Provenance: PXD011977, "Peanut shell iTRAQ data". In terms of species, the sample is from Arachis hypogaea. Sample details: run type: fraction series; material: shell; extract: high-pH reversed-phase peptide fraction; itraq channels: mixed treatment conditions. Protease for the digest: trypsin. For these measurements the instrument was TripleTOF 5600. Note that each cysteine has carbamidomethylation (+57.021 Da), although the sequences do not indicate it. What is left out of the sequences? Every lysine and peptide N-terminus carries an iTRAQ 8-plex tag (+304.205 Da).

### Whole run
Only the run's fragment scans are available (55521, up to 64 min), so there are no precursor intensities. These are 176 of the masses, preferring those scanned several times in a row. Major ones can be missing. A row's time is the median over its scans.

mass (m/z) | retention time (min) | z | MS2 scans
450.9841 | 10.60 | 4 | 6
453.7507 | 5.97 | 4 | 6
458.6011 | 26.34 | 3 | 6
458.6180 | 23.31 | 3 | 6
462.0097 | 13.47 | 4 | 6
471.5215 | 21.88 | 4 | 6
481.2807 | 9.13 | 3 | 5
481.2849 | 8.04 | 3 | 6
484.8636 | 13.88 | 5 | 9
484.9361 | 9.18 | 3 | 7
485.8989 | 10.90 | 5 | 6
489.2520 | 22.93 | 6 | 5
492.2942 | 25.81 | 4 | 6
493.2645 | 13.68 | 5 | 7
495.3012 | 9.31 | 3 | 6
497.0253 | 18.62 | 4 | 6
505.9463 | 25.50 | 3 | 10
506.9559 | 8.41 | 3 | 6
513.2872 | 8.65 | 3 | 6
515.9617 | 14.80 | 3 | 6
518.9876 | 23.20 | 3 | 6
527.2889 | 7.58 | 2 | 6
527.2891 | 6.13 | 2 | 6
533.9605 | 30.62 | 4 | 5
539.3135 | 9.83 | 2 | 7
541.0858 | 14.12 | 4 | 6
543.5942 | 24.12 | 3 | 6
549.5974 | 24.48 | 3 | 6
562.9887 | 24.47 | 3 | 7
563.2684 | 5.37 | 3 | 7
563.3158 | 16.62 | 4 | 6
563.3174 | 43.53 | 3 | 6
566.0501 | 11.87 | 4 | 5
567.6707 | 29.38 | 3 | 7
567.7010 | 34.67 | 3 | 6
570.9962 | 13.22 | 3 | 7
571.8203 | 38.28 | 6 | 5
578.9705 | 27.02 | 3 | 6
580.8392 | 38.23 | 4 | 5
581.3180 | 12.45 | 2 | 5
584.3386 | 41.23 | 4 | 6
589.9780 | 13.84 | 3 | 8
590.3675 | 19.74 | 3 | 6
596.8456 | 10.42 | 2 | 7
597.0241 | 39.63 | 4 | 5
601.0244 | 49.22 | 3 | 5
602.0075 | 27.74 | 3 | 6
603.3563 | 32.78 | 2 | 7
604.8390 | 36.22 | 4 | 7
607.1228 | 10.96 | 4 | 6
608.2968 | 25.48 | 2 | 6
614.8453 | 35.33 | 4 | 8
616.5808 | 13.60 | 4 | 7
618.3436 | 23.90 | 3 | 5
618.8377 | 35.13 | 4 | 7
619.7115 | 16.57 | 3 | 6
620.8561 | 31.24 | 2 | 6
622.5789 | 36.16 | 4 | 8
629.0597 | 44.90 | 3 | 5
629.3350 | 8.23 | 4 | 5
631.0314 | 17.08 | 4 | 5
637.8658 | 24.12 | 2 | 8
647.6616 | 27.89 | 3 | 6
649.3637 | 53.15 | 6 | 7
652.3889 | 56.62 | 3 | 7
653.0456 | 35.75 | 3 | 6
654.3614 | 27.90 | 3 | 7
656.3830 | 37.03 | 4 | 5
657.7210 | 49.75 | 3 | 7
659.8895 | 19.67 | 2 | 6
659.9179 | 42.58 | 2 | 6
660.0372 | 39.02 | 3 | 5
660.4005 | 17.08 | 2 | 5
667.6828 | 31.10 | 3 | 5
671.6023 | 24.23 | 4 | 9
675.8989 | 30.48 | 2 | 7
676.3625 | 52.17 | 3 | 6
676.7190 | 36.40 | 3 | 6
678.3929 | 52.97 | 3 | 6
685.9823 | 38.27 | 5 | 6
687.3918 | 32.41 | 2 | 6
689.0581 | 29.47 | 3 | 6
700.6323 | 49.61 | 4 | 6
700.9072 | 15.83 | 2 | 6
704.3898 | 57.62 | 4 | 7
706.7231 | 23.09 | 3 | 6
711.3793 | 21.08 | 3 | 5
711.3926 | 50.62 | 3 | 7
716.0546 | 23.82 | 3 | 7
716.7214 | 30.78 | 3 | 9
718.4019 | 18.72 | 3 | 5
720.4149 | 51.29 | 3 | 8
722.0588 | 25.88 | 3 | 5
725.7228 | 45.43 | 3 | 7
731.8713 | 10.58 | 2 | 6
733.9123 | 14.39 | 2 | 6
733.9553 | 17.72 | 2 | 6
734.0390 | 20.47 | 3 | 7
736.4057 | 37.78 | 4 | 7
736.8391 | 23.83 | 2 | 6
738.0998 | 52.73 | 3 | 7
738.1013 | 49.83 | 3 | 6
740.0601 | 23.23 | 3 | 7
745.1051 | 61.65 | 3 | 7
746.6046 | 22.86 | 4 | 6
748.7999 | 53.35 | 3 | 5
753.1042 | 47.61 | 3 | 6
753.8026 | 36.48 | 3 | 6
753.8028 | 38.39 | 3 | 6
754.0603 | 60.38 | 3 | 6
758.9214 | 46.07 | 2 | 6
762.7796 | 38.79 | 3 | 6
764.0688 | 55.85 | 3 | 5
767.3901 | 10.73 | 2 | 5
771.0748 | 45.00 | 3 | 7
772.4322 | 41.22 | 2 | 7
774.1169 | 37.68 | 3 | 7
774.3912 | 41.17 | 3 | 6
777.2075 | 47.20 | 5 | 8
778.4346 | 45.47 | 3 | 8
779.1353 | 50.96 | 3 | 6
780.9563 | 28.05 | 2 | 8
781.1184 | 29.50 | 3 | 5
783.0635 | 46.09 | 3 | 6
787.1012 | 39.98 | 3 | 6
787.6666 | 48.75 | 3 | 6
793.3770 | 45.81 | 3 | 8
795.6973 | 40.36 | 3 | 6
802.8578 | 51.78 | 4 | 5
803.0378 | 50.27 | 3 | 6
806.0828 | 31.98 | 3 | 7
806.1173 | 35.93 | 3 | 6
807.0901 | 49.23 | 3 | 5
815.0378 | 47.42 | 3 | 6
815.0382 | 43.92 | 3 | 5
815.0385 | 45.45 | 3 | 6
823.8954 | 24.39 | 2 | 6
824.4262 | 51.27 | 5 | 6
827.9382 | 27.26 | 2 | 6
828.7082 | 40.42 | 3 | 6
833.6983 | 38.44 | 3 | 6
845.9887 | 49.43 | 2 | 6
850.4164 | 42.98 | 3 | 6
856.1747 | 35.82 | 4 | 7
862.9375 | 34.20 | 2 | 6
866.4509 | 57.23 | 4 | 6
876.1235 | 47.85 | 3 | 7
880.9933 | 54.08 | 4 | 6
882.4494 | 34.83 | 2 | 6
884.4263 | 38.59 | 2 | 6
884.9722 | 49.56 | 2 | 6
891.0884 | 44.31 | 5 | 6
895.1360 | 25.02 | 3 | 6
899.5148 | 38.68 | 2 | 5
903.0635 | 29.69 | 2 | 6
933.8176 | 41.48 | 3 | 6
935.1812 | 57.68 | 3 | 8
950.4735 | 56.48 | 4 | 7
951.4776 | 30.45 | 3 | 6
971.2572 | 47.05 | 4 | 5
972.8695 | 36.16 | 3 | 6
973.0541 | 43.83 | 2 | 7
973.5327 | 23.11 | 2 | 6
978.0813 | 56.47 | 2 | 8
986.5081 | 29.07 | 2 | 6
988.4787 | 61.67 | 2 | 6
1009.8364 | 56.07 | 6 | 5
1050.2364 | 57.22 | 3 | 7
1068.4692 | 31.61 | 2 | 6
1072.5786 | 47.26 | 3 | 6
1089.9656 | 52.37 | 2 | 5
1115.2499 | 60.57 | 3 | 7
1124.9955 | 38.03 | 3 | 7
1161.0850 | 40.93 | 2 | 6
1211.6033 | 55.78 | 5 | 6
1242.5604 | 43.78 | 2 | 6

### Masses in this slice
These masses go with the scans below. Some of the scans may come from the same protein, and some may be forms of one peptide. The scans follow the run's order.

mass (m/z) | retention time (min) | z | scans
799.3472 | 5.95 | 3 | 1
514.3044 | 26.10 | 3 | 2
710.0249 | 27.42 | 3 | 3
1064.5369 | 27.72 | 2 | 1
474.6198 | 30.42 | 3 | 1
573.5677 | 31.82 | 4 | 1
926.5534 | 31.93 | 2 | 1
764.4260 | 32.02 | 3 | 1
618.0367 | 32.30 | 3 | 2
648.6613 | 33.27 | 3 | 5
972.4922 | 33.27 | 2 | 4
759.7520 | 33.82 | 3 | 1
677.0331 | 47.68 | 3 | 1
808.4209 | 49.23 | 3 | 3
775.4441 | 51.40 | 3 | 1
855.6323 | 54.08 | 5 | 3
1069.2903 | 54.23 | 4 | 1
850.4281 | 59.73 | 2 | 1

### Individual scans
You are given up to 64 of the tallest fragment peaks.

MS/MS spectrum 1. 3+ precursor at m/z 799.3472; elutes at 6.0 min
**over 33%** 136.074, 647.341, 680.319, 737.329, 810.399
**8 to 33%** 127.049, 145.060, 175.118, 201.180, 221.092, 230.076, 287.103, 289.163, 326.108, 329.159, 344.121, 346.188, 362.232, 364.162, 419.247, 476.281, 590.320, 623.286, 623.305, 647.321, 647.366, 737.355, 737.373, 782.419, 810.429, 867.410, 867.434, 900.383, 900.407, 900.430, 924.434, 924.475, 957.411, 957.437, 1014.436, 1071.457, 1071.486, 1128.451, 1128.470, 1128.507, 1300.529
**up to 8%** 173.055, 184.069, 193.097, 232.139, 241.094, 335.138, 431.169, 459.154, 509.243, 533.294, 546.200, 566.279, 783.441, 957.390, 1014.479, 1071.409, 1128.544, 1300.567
Call: GGGGGGYGGN(+0.98)GGN(+0.98)GGGGYGGGGYGGGR
How sure: 0.80
Close rivals: GGGGGGYGGNGGN(+0.98)GGGGYGGGGYGGGR as its M+1 isotope (prob. 0.15)
A deamidated peptide is hard to tell from a heavier isotope of the unmodified one.
From: RRM domain-containing protein (Ahy_A07g036296, A0A445CFS4)
Ions assigned, assuming the first:
m/z 136.074: imm(Y)
m/z 145.060: GN(+0.98)-CO internal
m/z 173.055: GN(+0.98) internal
m/z 175.118: y1
m/z 193.097: GY-CO internal
m/z 221.092: GY internal
m/z 230.076: GGN(+0.98) internal
m/z 232.139: y2
m/z 289.163: y3
m/z 329.159: y4-NH3
m/z 346.188: y4
m/z 362.232: b1
m/z 476.281: b3
m/z 509.243: y5
m/z 533.294: b4
m/z 566.279: y6
m/z 590.320: b5
m/z 623.286: y7
m/z 647.341: b6
m/z 680.319: y8
m/z 737.329: y9
m/z 810.399: b7
m/z 867.434: b8
m/z 900.407: y10
m/z 924.434: b9
m/z 957.411: y11
m/z 1014.436: y12
m/z 1071.457: y13
m/z 1128.470: y14
m/z 1300.529: y16

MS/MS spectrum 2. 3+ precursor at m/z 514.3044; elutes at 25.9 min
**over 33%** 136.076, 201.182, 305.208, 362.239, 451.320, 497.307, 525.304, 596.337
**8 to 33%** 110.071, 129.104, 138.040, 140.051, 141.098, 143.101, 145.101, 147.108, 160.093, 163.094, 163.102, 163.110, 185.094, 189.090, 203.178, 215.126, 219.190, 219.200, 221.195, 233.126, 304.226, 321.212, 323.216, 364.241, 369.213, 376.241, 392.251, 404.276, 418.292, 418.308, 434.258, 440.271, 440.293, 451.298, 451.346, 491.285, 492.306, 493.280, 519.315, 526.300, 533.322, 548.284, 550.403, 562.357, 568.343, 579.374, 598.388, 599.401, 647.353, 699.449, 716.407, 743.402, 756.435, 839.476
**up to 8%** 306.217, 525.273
Call: GYAFVTFK
How sure: 0.98
From: RRM domain-containing protein (Ahy_B06g083302, A0A444YPK0)
Ions assigned:
m/z 136.076: imm(Y)
m/z 362.239: b1
m/z 451.320: y1
m/z 497.307: a2
m/z 525.304: b2
m/z 568.343: a3
m/z 596.337: b3
m/z 598.388: y2
m/z 743.402: b4

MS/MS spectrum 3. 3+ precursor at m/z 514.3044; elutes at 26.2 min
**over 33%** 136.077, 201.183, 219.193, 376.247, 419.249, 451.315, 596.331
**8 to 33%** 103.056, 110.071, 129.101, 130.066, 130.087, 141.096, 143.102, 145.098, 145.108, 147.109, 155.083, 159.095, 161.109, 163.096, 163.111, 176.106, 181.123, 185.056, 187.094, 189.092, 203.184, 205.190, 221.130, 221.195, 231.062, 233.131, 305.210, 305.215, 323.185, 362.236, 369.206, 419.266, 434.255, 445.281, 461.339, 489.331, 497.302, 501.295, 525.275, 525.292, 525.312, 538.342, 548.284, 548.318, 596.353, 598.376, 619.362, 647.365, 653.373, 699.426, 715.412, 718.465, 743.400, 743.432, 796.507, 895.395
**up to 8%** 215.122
Same precursor as scan 2 and at about the same time. Shared peaks include scan 2's b1, b2, b3, b4, y1 and y2.
Call: GYAFVTFK
How sure: 0.99
From: RRM domain-containing protein (Ahy_B06g083302, A0A444YPK0)
Ions assigned:
m/z 136.077: imm(Y)
m/z 305.210: intact tag
m/z 362.236: b1
m/z 451.315: y1
m/z 497.302: a2
m/z 525.292: b2
m/z 596.331: b3
m/z 598.376: y2
m/z 699.426: y3
m/z 743.400: b4

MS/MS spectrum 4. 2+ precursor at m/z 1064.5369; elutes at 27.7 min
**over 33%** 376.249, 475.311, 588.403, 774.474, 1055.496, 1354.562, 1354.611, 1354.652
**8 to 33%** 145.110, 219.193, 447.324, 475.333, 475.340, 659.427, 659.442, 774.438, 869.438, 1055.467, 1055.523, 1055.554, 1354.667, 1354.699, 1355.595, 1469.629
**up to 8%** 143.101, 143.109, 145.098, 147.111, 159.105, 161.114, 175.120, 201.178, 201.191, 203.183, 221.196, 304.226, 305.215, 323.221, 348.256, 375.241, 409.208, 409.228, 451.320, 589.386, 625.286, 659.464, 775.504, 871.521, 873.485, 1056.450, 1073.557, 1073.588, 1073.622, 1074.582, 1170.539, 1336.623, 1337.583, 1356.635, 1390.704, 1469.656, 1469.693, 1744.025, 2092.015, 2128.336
Call: AVLADPSDGEMISEYAR
How sure: 0.99
From: Uncharacterized protein (Ahy_A09g042988, A0A445BH91)
Ions assigned:
m/z 175.120: y1
m/z 305.215: intact tag
m/z 348.256: a1
m/z 376.249: b1
m/z 409.228: y3
m/z 447.324: a2
m/z 475.311: b2
m/z 588.403: b3
m/z 625.286: y5
m/z 659.442: b4
m/z 774.474: b5
m/z 869.438: y7
m/z 871.521: b6
m/z 1055.496: y9
m/z 1055.523: parent-H2O²⁺
m/z 1055.554: b8-H2O
m/z 1073.588: b8
m/z 1337.583: y12-NH3
m/z 1354.611: y12
m/z 1390.704: b11
m/z 1469.629: y13

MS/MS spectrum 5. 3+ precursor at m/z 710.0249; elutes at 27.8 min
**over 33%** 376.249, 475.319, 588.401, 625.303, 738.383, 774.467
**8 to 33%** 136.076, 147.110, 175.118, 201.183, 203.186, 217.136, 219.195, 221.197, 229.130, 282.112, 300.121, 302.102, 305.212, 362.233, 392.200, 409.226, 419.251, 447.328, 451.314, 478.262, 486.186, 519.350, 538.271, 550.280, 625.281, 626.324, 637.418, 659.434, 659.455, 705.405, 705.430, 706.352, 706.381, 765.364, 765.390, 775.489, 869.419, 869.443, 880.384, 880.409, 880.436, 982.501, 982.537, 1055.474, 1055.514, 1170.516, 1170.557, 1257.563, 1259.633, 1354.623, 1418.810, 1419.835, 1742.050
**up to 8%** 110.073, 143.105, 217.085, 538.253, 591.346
Same neutral mass as scan 4, at another charge and at about the same time. Shared peaks include scan 4's b2, b3, b4, b5, y1, y3, y7 and y9.
Call: AVLADPSDGEMISEYAR
How sure: 0.99
From: Uncharacterized protein (Ahy_A09g042988, A0A445BH91)
Ions assigned:
m/z 136.076: imm(Y)
m/z 175.118: y1
m/z 229.130: y2-NH3
m/z 300.121: DPS internal
m/z 305.212: intact tag
m/z 376.249: b1
m/z 392.200: y3-NH3
m/z 409.226: y3
m/z 447.328: a2
m/z 475.319: b2
m/z 486.186: PSDGE internal
m/z 538.253: y4
m/z 588.401: b3
m/z 625.303: y5
m/z 659.434: b4
m/z 738.383: y6
m/z 774.467: b5
m/z 869.419: y7
m/z 1055.474: y9
m/z 1170.516: y10
m/z 1257.563: y11
m/z 1259.633: b10

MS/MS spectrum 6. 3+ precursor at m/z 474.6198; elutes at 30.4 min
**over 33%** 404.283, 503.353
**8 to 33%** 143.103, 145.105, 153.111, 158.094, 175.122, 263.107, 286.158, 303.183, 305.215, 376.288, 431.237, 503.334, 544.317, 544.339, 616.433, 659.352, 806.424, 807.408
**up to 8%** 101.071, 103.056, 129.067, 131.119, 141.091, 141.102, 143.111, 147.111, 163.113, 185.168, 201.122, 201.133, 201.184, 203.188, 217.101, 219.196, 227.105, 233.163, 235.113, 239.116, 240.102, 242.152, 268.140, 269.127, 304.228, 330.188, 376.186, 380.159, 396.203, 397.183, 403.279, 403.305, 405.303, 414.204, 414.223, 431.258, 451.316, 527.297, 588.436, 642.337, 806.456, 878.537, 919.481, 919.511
Call: VVIFDLQQR
How sure: 0.99
From: Coatomer subunit alpha (Ahy_A09g042704, A0A445BGN3)
Ions assigned:
m/z 101.071: imm(Q)
m/z 158.094: y1-NH3
m/z 175.122: y1
m/z 242.152: LQ internal
m/z 286.158: y2-NH3
m/z 303.183: y2
m/z 305.215: intact tag
m/z 376.288: a1
m/z 404.283: b1
m/z 414.204: y3-NH3
m/z 431.237: y3
m/z 503.353: b2
m/z 527.297: y4-NH3
m/z 544.317: y4
m/z 588.436: a3
m/z 616.433: b3
m/z 642.337: y5-NH3
m/z 659.352: y5
m/z 806.424: y6
m/z 878.537: b5
m/z 919.511: y7

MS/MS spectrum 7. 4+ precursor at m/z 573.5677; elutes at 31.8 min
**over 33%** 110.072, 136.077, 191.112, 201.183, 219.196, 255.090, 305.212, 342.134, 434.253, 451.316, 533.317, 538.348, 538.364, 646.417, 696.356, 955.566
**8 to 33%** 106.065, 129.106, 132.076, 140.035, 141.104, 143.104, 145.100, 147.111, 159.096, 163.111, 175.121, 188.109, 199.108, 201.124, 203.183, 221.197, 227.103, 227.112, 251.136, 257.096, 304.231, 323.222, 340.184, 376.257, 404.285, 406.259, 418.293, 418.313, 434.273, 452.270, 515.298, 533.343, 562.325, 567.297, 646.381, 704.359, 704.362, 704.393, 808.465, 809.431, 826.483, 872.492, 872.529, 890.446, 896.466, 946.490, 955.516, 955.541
Call: LDLPELQGEPEDISK
How sure: 0.90
From: Inosine triphosphate pyrophosphatase (Ahy_B01g052228, A0A445ANX0)
Ions assigned:
m/z 305.212: intact tag
m/z 418.293: b1
m/z 451.316: y1
m/z 533.317: b2
m/z 538.348: y2
m/z 646.417: b3
m/z 872.492: b5

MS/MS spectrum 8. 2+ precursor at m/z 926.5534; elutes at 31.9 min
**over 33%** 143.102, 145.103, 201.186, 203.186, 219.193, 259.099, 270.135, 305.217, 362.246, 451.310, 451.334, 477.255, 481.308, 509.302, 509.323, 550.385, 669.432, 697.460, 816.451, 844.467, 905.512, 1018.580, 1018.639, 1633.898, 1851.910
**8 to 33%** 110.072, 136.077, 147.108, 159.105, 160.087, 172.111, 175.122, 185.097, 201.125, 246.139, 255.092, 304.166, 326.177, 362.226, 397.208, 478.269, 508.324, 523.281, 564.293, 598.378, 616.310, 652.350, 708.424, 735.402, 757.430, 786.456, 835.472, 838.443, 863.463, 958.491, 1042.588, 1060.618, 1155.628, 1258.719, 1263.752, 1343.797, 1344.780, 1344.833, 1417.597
Call: GFPEVALHFVK
How sure: 0.99
From: Coatomer subunit alpha (Ahy_A09g042704, A0A445BGN3)
Ions assigned:
m/z 110.072: imm(H)
m/z 397.208: PEVA internal
m/z 451.310: y1
m/z 481.308: a2
m/z 509.302: b2
m/z 550.385: y2
m/z 697.460: y3
m/z 735.402: b4
m/z 816.451: b5-H2O
m/z 905.512: b6
m/z 1018.580: b7
m/z 1018.639: y6
m/z 1155.628: b8
m/z 1343.797: y9

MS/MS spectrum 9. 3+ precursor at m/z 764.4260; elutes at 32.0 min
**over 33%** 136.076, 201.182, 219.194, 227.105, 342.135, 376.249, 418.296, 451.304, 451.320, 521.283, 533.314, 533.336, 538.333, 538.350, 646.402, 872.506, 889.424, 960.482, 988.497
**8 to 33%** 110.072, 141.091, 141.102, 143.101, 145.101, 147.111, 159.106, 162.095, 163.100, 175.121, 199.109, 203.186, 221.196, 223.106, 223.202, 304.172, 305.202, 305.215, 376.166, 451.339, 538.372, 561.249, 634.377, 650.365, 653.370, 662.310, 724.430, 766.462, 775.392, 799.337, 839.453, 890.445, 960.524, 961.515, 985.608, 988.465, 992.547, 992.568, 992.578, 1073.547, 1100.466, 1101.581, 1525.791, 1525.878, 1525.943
The same neutral mass as scan 7, at another charge and at about the same time. Shared peaks include scan 7's b1, b2, b3, b5, y1 and y2.
Call: LDLPELQGEPEDISK
How sure: 0.99
From: Inosine triphosphate pyrophosphatase (Ahy_B01g052228, A0A445ANX0)
Ions assigned:
m/z 418.296: b1
m/z 451.320: y1
m/z 533.314: b2
m/z 538.350: y2
m/z 646.402: b3
m/z 766.462: y4
m/z 872.506: b5
m/z 992.547: y6
m/z 1525.791: b11

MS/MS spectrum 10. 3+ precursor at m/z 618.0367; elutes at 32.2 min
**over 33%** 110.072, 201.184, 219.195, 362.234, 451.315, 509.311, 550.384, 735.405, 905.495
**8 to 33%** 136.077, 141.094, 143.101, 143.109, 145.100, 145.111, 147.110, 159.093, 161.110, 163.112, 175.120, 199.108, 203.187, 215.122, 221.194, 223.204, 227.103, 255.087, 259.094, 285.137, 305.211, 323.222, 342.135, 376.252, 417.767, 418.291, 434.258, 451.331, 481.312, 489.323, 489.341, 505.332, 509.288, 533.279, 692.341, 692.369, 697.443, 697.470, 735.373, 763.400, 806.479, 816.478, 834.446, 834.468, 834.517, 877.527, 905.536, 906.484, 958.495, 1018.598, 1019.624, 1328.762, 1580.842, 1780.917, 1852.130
The same neutral mass as scan 8, in a different charge state and at about the same time. Recurring here: scan 8's b2, b4, b6, b7, y1, y2 and y3.
Call: GFPEVALHFVK
How sure: 0.99
From: Coatomer subunit alpha (Ahy_A09g042704, A0A445BGN3)
Ions assigned:
m/z 110.072: imm(H)
m/z 305.211: intact tag
m/z 362.234: b1
m/z 417.767: y4²⁺
m/z 451.315: y1
m/z 481.312: a2
m/z 509.311: b2
m/z 550.384: y2
m/z 697.443: y3
m/z 735.405: b4
m/z 806.479: a5
m/z 834.468: b5
m/z 834.517: y4
m/z 905.495: b6
m/z 1018.598: b7

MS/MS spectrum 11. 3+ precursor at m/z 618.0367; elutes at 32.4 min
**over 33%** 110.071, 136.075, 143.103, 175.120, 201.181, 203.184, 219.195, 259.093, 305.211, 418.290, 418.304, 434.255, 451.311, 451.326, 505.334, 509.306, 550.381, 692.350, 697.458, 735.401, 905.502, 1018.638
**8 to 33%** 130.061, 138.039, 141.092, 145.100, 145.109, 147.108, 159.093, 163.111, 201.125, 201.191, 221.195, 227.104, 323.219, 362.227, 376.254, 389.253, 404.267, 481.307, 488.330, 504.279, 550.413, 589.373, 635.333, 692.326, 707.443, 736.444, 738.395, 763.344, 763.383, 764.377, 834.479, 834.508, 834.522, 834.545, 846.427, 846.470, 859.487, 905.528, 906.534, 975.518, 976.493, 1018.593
Same precursor as scan 10 and at about the same time. Recurring here: scan 10's b4, b5, b6, b7, y1, y2, y3 and y4.
Call: GFPEVALHFVK
How sure: 0.99
From: Coatomer subunit alpha (Ahy_A09g042704, A0A445BGN3)
Ions assigned:
m/z 110.071: imm(H)
m/z 451.311: y1
m/z 481.307: a2
m/z 509.306: b2
m/z 550.381: y2
m/z 697.458: y3
m/z 735.401: b4
m/z 834.479: b5
m/z 834.508: y4
m/z 905.502: b6
m/z 1018.593: b7
m/z 1018.638: y6

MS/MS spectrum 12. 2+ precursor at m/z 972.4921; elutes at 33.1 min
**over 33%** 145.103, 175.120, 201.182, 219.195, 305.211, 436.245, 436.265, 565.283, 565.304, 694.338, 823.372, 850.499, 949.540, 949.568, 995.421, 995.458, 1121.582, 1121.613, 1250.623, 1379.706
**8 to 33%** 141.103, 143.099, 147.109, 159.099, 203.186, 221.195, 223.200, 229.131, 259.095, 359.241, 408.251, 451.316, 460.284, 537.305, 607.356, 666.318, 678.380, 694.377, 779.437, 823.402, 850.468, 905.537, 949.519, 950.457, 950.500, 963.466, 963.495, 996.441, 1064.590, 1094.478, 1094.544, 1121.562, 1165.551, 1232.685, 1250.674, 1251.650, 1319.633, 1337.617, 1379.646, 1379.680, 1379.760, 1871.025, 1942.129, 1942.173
Call: MEEEGDVATAFTLAR
How sure: 0.99
From: ribose-phosphate diphosphokinase (Ahy_A01g004157, A0A445EVG2)
Ions assigned:
m/z 175.120: y1
m/z 229.131: y2-NH3
m/z 305.211: intact tag
m/z 359.241: y3
m/z 408.251: a1
m/z 436.245: b1
m/z 460.284: y4
m/z 537.305: a2
m/z 565.304: b2
m/z 607.356: y5
m/z 678.380: y6
m/z 694.338: b3
m/z 779.437: y7
m/z 823.372: b4
m/z 850.468: y8
m/z 949.540: y9
m/z 963.495: parent-H2O²⁺
m/z 995.421: b6
m/z 1064.590: y10
m/z 1094.478: b7
m/z 1121.582: y11
m/z 1165.551: b8
m/z 1250.623: y12
m/z 1319.633: b10-H2O
m/z 1337.617: b10
m/z 1379.680: y13

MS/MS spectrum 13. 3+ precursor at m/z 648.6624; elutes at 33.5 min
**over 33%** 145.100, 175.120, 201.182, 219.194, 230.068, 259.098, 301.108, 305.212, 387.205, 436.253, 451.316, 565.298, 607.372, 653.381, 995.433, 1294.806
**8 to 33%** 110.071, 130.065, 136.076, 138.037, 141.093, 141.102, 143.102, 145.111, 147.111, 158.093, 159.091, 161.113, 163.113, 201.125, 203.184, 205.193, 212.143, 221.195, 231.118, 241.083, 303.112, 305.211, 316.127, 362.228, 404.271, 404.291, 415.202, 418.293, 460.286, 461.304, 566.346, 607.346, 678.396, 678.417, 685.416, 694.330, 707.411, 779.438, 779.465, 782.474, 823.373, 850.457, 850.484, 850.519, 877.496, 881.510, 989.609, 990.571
Same neutral mass as scan 12, at another charge and at about the same time. Shared peaks include scan 12's b3, b4, b6, y1, y4, y5, y7 and y8.
Call: MEEEGDVATAFTLAR
How sure: 0.99
From: ribose-phosphate diphosphokinase (Ahy_A01g004157, A0A445EVG2)
Ions assigned:
m/z 158.093: y1-NH3
m/z 175.120: y1
m/z 305.212: intact tag
m/z 436.253: b1
m/z 460.286: y4
m/z 565.298: b2
m/z 607.346: y5
m/z 678.396: y6
m/z 694.330: b3
m/z 779.438: y7
m/z 823.373: b4
m/z 850.484: y8
m/z 995.433: b6

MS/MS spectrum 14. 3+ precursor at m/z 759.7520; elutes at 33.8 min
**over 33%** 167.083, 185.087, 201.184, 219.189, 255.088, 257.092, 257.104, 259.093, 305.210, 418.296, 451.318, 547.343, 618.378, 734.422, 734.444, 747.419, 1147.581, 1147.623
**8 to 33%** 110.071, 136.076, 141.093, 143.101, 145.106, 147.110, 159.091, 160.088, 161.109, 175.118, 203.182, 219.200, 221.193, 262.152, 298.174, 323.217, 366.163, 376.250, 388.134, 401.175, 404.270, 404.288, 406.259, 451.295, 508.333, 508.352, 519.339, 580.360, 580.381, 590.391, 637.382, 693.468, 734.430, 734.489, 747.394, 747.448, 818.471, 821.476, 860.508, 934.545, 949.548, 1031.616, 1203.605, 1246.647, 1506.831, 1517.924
Call: LEAELGDDVPSLPEGK
How sure: 0.99
From: Coatomer subunit alpha (Ahy_A09g042704, A0A445BGN3)
Ions assigned:
m/z 298.174: PSL internal
m/z 305.210: intact tag
m/z 418.296: b1
m/z 451.318: y1
m/z 508.333: y2
m/z 519.339: a2
m/z 547.343: b2
m/z 590.391: a3
m/z 618.378: b3
m/z 637.382: y3
m/z 734.430: y4
m/z 747.419: b4
m/z 860.508: b5
m/z 934.545: y6
m/z 1031.616: y7
m/z 1147.581: b8
m/z 1246.647: b9

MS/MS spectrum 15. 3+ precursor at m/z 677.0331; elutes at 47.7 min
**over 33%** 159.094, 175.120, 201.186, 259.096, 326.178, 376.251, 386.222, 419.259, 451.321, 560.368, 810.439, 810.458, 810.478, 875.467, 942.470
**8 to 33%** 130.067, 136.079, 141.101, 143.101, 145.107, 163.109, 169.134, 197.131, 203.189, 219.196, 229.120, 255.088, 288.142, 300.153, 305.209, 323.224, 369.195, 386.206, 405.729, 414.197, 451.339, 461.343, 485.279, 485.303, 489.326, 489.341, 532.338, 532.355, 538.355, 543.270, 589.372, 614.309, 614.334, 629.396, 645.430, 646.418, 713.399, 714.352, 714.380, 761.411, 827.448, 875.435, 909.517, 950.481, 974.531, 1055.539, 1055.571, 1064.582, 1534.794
Call: NLGGDNVLDLFTYQR
How sure: 0.99
From: Beta-amylase (Ahy_B04g069288, A0A444ZC88)
Ions assigned:
m/z 136.079: imm(Y)
m/z 175.120: y1
m/z 419.259: b1
m/z 532.338: b2
m/z 589.372: b3
m/z 714.352: y5
m/z 761.411: b5
m/z 827.448: y6
m/z 875.467: b6
m/z 942.470: y7
m/z 974.531: b7
m/z 1055.539: y8

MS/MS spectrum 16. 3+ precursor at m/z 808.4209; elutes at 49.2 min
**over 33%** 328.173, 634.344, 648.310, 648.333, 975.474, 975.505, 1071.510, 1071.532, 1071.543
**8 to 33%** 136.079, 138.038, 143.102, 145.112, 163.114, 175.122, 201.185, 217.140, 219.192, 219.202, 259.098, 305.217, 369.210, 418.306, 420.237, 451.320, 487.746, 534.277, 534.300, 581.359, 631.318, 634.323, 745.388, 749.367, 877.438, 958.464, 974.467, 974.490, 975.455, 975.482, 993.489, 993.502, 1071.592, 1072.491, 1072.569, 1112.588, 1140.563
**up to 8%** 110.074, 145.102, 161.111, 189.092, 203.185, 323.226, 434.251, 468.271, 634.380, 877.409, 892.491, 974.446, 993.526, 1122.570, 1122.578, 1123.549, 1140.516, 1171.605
Call: N(+0.98)NNPFTFLVPPQDSQMIR
How sure: 0.95
From: Cupin type-1 domain-containing protein (Ahy_A06g027767, A0A445CPS9)
Ions assigned:
m/z 420.237: b1
m/z 487.746: y8²⁺
m/z 534.277: b2
m/z 634.344: y5
m/z 648.333: b3
m/z 745.388: b4
m/z 749.367: y6
m/z 877.409: y7
m/z 974.467: y8
m/z 975.482: b6-H2O
m/z 993.489: b6
m/z 993.502: y17-H2O²⁺
m/z 1071.532: y9
m/z 1122.570: b7-H2O
m/z 1123.549: b7-NH3
m/z 1140.563: b7

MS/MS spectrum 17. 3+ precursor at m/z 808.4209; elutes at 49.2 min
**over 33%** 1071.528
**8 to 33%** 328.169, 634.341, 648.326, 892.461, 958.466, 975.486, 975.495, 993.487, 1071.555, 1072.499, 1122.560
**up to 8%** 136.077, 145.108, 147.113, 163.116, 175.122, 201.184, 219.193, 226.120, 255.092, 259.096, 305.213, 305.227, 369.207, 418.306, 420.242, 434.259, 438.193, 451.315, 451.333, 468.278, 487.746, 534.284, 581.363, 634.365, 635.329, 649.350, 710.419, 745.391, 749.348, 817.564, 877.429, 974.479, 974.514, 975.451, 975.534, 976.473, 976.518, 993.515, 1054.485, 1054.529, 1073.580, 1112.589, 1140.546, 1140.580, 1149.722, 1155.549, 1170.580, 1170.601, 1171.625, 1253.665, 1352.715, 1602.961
The same precursor as scan 16 and at about the same time. The peaks in common include that scan's b3, b4, b6, b7, y5, y8, y8²⁺ and y9.
Call: N(+0.98)NNPFTFLVPPQDSQMIR
How sure: 0.95
From: Cupin type-1 domain-containing protein (Ahy_A06g027767, A0A445CPS9)
Ions assigned:
m/z 175.122: y1
m/z 226.120: PQ internal
m/z 305.213: intact tag
m/z 420.242: b1
m/z 487.746: y8²⁺
m/z 534.284: b2
m/z 634.341: y5
m/z 648.326: b3
m/z 745.391: b4
m/z 749.348: y6
m/z 877.429: y7
m/z 892.461: b5
m/z 974.479: y8
m/z 975.486: b6-H2O
m/z 976.473: b6-NH3
m/z 993.487: b6
m/z 993.515: y17-H2O²⁺
m/z 1054.485: y9-NH3
m/z 1071.528: y9
m/z 1122.560: b7-H2O
m/z 1140.546: b7
m/z 1170.601: y10
m/z 1253.665: b8
m/z 1352.715: b9

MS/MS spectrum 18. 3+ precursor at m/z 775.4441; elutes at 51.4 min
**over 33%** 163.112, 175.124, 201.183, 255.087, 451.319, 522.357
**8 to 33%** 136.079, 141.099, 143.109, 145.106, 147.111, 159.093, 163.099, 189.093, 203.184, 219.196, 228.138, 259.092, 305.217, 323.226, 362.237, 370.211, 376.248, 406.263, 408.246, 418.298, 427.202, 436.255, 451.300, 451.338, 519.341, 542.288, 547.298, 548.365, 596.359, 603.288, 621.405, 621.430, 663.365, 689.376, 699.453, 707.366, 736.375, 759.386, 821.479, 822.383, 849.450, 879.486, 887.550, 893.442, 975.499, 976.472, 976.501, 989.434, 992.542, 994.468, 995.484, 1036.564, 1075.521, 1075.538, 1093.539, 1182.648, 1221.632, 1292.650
Call: TWDDATVQALVQAVAK
How sure: 0.99
From: CCHC-type domain-containing protein (Ahy_B04g070039, A0A444ZEA5)
Ions assigned:
m/z 159.093: imm(W)
m/z 370.211: QAVA internal
m/z 406.263: b1
m/z 451.319: y1
m/z 522.357: y2
m/z 621.430: y3
m/z 707.366: b3
m/z 822.383: b4
m/z 893.442: b5
m/z 976.472: b6-H2O
m/z 994.468: b6
m/z 1075.538: b7-H2O
m/z 1093.539: b7
m/z 1292.650: b9

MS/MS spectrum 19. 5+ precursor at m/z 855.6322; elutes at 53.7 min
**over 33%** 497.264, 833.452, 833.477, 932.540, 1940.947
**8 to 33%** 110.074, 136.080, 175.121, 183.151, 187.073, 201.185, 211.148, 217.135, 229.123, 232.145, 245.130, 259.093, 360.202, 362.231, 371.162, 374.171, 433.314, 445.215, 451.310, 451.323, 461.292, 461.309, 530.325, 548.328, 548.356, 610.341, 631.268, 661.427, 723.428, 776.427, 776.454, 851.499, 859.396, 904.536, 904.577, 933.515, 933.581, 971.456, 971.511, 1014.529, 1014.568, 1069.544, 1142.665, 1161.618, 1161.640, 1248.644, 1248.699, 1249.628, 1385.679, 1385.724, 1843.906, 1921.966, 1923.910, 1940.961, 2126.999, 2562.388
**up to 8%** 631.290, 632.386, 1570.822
Call: GVSIDGVPLPFEAGEIDFGEPGTN(+0.98)GQHSFYQLIHQGR
How sure: 0.90
From: Glucose-6-phosphate isomerase (Ahy_B10g105390, A0A444X813)
Ions assigned:
m/z 110.074: imm(H)
m/z 175.121: y1
m/z 187.073: GE internal
m/z 217.135: PF-CO internal
m/z 232.145: y2
m/z 245.130: PF internal
m/z 360.202: y3
m/z 362.231: b1
m/z 374.171: PFE internal
m/z 433.314: a2
m/z 461.309: b2
m/z 497.264: y4
m/z 530.325: b3-H2O
m/z 548.328: b3
m/z 610.341: y5
m/z 661.427: b4
m/z 723.428: y6
m/z 776.454: b5
m/z 833.477: b6
m/z 851.499: y7
m/z 932.540: b7
m/z 1014.529: y8
m/z 1142.665: b9
m/z 1161.618: y9
m/z 1248.644: y10
m/z 1385.724: y11
m/z 1570.822: y13
m/z 1843.906: y16
m/z 1923.910: y17-NH3
m/z 1940.947: y17
m/z 2126.999: y19

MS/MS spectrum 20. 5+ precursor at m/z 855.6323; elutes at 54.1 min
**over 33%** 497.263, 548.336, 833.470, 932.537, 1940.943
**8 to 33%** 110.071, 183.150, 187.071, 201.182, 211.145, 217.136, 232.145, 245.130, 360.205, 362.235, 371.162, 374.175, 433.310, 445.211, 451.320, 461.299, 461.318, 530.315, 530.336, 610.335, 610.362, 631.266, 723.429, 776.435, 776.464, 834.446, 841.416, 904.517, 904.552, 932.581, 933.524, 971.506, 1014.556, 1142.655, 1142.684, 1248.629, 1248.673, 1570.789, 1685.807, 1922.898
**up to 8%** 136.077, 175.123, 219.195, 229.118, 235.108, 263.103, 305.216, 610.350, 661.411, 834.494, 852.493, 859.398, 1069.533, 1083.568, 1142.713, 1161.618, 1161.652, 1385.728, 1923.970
Same precursor as scan 19 and at about the same time. Recurring here: scan 19's y4, y5, y6, y9, y10, y11, y13 and y17.
Call: GVSIDGVPLPFEAGEIDFGEPGTN(+0.98)GQHSFYQLIHQGR
How sure: 0.90
From: Glucose-6-phosphate isomerase (Ahy_B10g105390, A0A444X813)
Ions assigned:
m/z 110.071: imm(H)
m/z 136.077: imm(Y)
m/z 183.150: PL-CO internal
m/z 187.071: GE internal
m/z 211.145: PL internal
m/z 217.136: PF-CO internal
m/z 229.118: ID internal
m/z 232.145: y2
m/z 235.108: SF internal
m/z 245.130: PF internal
m/z 263.103: DF internal
m/z 305.216: intact tag
m/z 360.205: y3
m/z 362.235: b1
m/z 433.310: a2
m/z 445.211: PFEA internal
m/z 461.299: b2
m/z 497.263: y4
m/z 530.315: b3-H2O
m/z 548.336: b3
m/z 610.335: y5
m/z 661.411: b4
m/z 723.429: y6
m/z 776.435: b5
m/z 833.470: b6
m/z 834.446: y7-NH3
m/z 932.537: b7
m/z 1014.556: y8
m/z 1142.684: b9
m/z 1161.618: y9
m/z 1248.629: y10
m/z 1385.728: y11
m/z 1570.789: y13
m/z 1685.807: y14
m/z 1922.898: y17-H2O
m/z 1940.943: y17

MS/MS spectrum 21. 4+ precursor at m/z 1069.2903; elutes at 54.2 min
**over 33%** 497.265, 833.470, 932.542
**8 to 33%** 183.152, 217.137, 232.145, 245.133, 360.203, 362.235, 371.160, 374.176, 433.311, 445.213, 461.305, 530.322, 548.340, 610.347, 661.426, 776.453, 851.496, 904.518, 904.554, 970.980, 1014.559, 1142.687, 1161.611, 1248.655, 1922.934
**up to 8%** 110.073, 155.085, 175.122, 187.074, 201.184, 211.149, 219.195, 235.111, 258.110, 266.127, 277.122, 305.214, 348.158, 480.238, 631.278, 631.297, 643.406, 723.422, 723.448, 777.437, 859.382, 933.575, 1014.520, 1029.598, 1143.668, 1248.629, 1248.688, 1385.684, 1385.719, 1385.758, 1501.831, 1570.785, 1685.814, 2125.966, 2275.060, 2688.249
The same neutral mass as scan 20, in a different charge state and at about the same time. Recurring here: scan 20's y5, y6, y8, y9, y10, y11, y13 and y14.
Call: GVSIDGVPLPFEAGEIDFGEPGTN(+0.98)GQHSFYQLIHQGR
How sure: 0.90
From: Glucose-6-phosphate isomerase (Ahy_B10g105390, A0A444X813)
Ions assigned:
m/z 110.073: imm(H)
m/z 175.122: y1
m/z 187.074: GE internal
m/z 217.137: PF-CO internal
m/z 232.145: y2
m/z 235.111: SF internal
m/z 245.133: PF internal
m/z 258.110: EAG internal
m/z 266.127: QH internal
m/z 277.122: FE internal
m/z 305.214: intact tag
m/z 348.158: FEA internal
m/z 360.203: y3
m/z 362.235: b1
m/z 371.160: PGTN(+0.98) internal
m/z 374.176: PFE internal
m/z 433.311: a2
m/z 445.213: PFEA internal
m/z 461.305: b2
m/z 480.238: y4-NH3
m/z 497.265: y4
m/z 530.322: b3-H2O
m/z 548.340: b3
m/z 610.347: y5
m/z 631.278: PFEAGE internal
m/z 643.406: b4-H2O
m/z 661.426: b4
m/z 723.422: y6
m/z 776.453: b5
m/z 833.470: b6
m/z 851.496: y7
m/z 904.554: a7
m/z 932.542: b7
m/z 970.980: y17²⁺
m/z 1014.559: y8
m/z 1029.598: b8
m/z 1142.687: b9
m/z 1161.611: y9
m/z 1248.655: y10
m/z 1385.719: y11
m/z 1570.785: y13
m/z 1685.814: y14
m/z 1922.934: y17-H2O
m/z 2688.249: y24

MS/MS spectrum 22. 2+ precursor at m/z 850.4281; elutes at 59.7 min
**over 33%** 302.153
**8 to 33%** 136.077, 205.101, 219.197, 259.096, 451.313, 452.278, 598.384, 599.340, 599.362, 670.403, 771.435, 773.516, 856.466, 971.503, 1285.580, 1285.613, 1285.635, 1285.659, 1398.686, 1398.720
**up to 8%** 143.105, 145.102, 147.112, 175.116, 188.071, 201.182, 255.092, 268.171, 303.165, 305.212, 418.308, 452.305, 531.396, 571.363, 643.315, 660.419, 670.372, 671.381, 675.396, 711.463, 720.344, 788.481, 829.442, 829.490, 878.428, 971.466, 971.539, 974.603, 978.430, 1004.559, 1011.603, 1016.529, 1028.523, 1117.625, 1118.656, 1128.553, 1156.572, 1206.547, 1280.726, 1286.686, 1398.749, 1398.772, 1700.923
Call: FFAWDGQEIPW
How sure: 0.99
From: Oxidoreductase (Ahy_B03g066051, A0A445A307)
Ions assigned:
m/z 205.101: y1
m/z 302.153: y2
m/z 305.212: intact tag
m/z 452.278: b1
m/z 571.363: a2
m/z 599.340: b2
m/z 856.466: b4
m/z 971.503: b5
m/z 1028.523: b6
m/z 1156.572: b7
m/z 1285.613: b8
m/z 1398.686: b9

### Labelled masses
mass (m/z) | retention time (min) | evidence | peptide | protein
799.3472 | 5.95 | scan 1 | GGGGGGYGGN(+0.98)GGN(+0.98)GGGGYGGGGYGGGR (uncertain) | RRM domain-containing protein (A0A445CFS4)
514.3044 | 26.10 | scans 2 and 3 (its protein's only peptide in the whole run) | GYAFVTFK | RRM domain-containing protein (A0A444YPK0) (rests on one peptide)
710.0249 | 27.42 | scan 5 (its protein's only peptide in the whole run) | AVLADPSDGEMISEYAR | Uncharacterized protein (A0A445BH91) (rests on one peptide)
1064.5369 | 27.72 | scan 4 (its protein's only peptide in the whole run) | AVLADPSDGEMISEYAR | Uncharacterized protein (A0A445BH91) (rests on one peptide)
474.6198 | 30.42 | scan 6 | VVIFDLQQR | Coatomer subunit alpha (A0A445BGN3)
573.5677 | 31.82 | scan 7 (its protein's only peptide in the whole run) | LDLPELQGEPEDISK | Inosine triphosphate pyrophosphatase (A0A445ANX0) (rests on one peptide)
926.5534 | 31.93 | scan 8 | GFPEVALHFVK | Coatomer subunit alpha (A0A445BGN3)
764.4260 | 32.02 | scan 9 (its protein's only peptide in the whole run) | LDLPELQGEPEDISK | Inosine triphosphate pyrophosphatase (A0A445ANX0) (rests on one peptide)
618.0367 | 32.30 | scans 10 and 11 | GFPEVALHFVK | Coatomer subunit alpha (A0A445BGN3)
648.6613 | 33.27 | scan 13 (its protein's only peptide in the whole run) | MEEEGDVATAFTLAR | ribose-phosphate diphosphokinase (A0A445EVG2) (rests on one peptide)
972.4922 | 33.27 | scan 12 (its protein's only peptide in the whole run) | MEEEGDVATAFTLAR | ribose-phosphate diphosphokinase (A0A445EVG2) (rests on one peptide)
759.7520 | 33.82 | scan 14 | LEAELGDDVPSLPEGK | Coatomer subunit alpha (A0A445BGN3)
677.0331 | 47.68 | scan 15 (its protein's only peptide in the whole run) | NLGGDNVLDLFTYQR | Beta-amylase (A0A444ZC88) (rests on one peptide)
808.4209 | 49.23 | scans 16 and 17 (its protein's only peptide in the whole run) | N(+0.98)NNPFTFLVPPQDSQMIR | Cupin type-1 domain-containing protein (A0A445CPS9) (rests on one peptide)
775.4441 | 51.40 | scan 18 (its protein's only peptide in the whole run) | TWDDATVQALVQAVAK | CCHC-type domain-containing protein (A0A444ZEA5) (rests on one peptide)
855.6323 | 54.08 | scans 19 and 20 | GVSIDGVPLPFEAGEIDFGEPGTN(+0.98)GQHSFYQLIHQGR | Glucose-6-phosphate isomerase (A0A444X813)
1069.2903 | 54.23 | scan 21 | GVSIDGVPLPFEAGEIDFGEPGTN(+0.98)GQHSFYQLIHQGR | Glucose-6-phosphate isomerase (A0A444X813)
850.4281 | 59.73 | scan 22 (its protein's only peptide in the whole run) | FFAWDGQEIPW | Oxidoreductase (A0A445A307) (rests on one peptide)

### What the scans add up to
- Scans 6, 8, 10, 11 and 14: 3 peptides of Coatomer subunit alpha (Ahy_A09g042704, A0A445BGN3). These scans cover residues 473-481, 634-644 and 775-790 of its 1217 residues.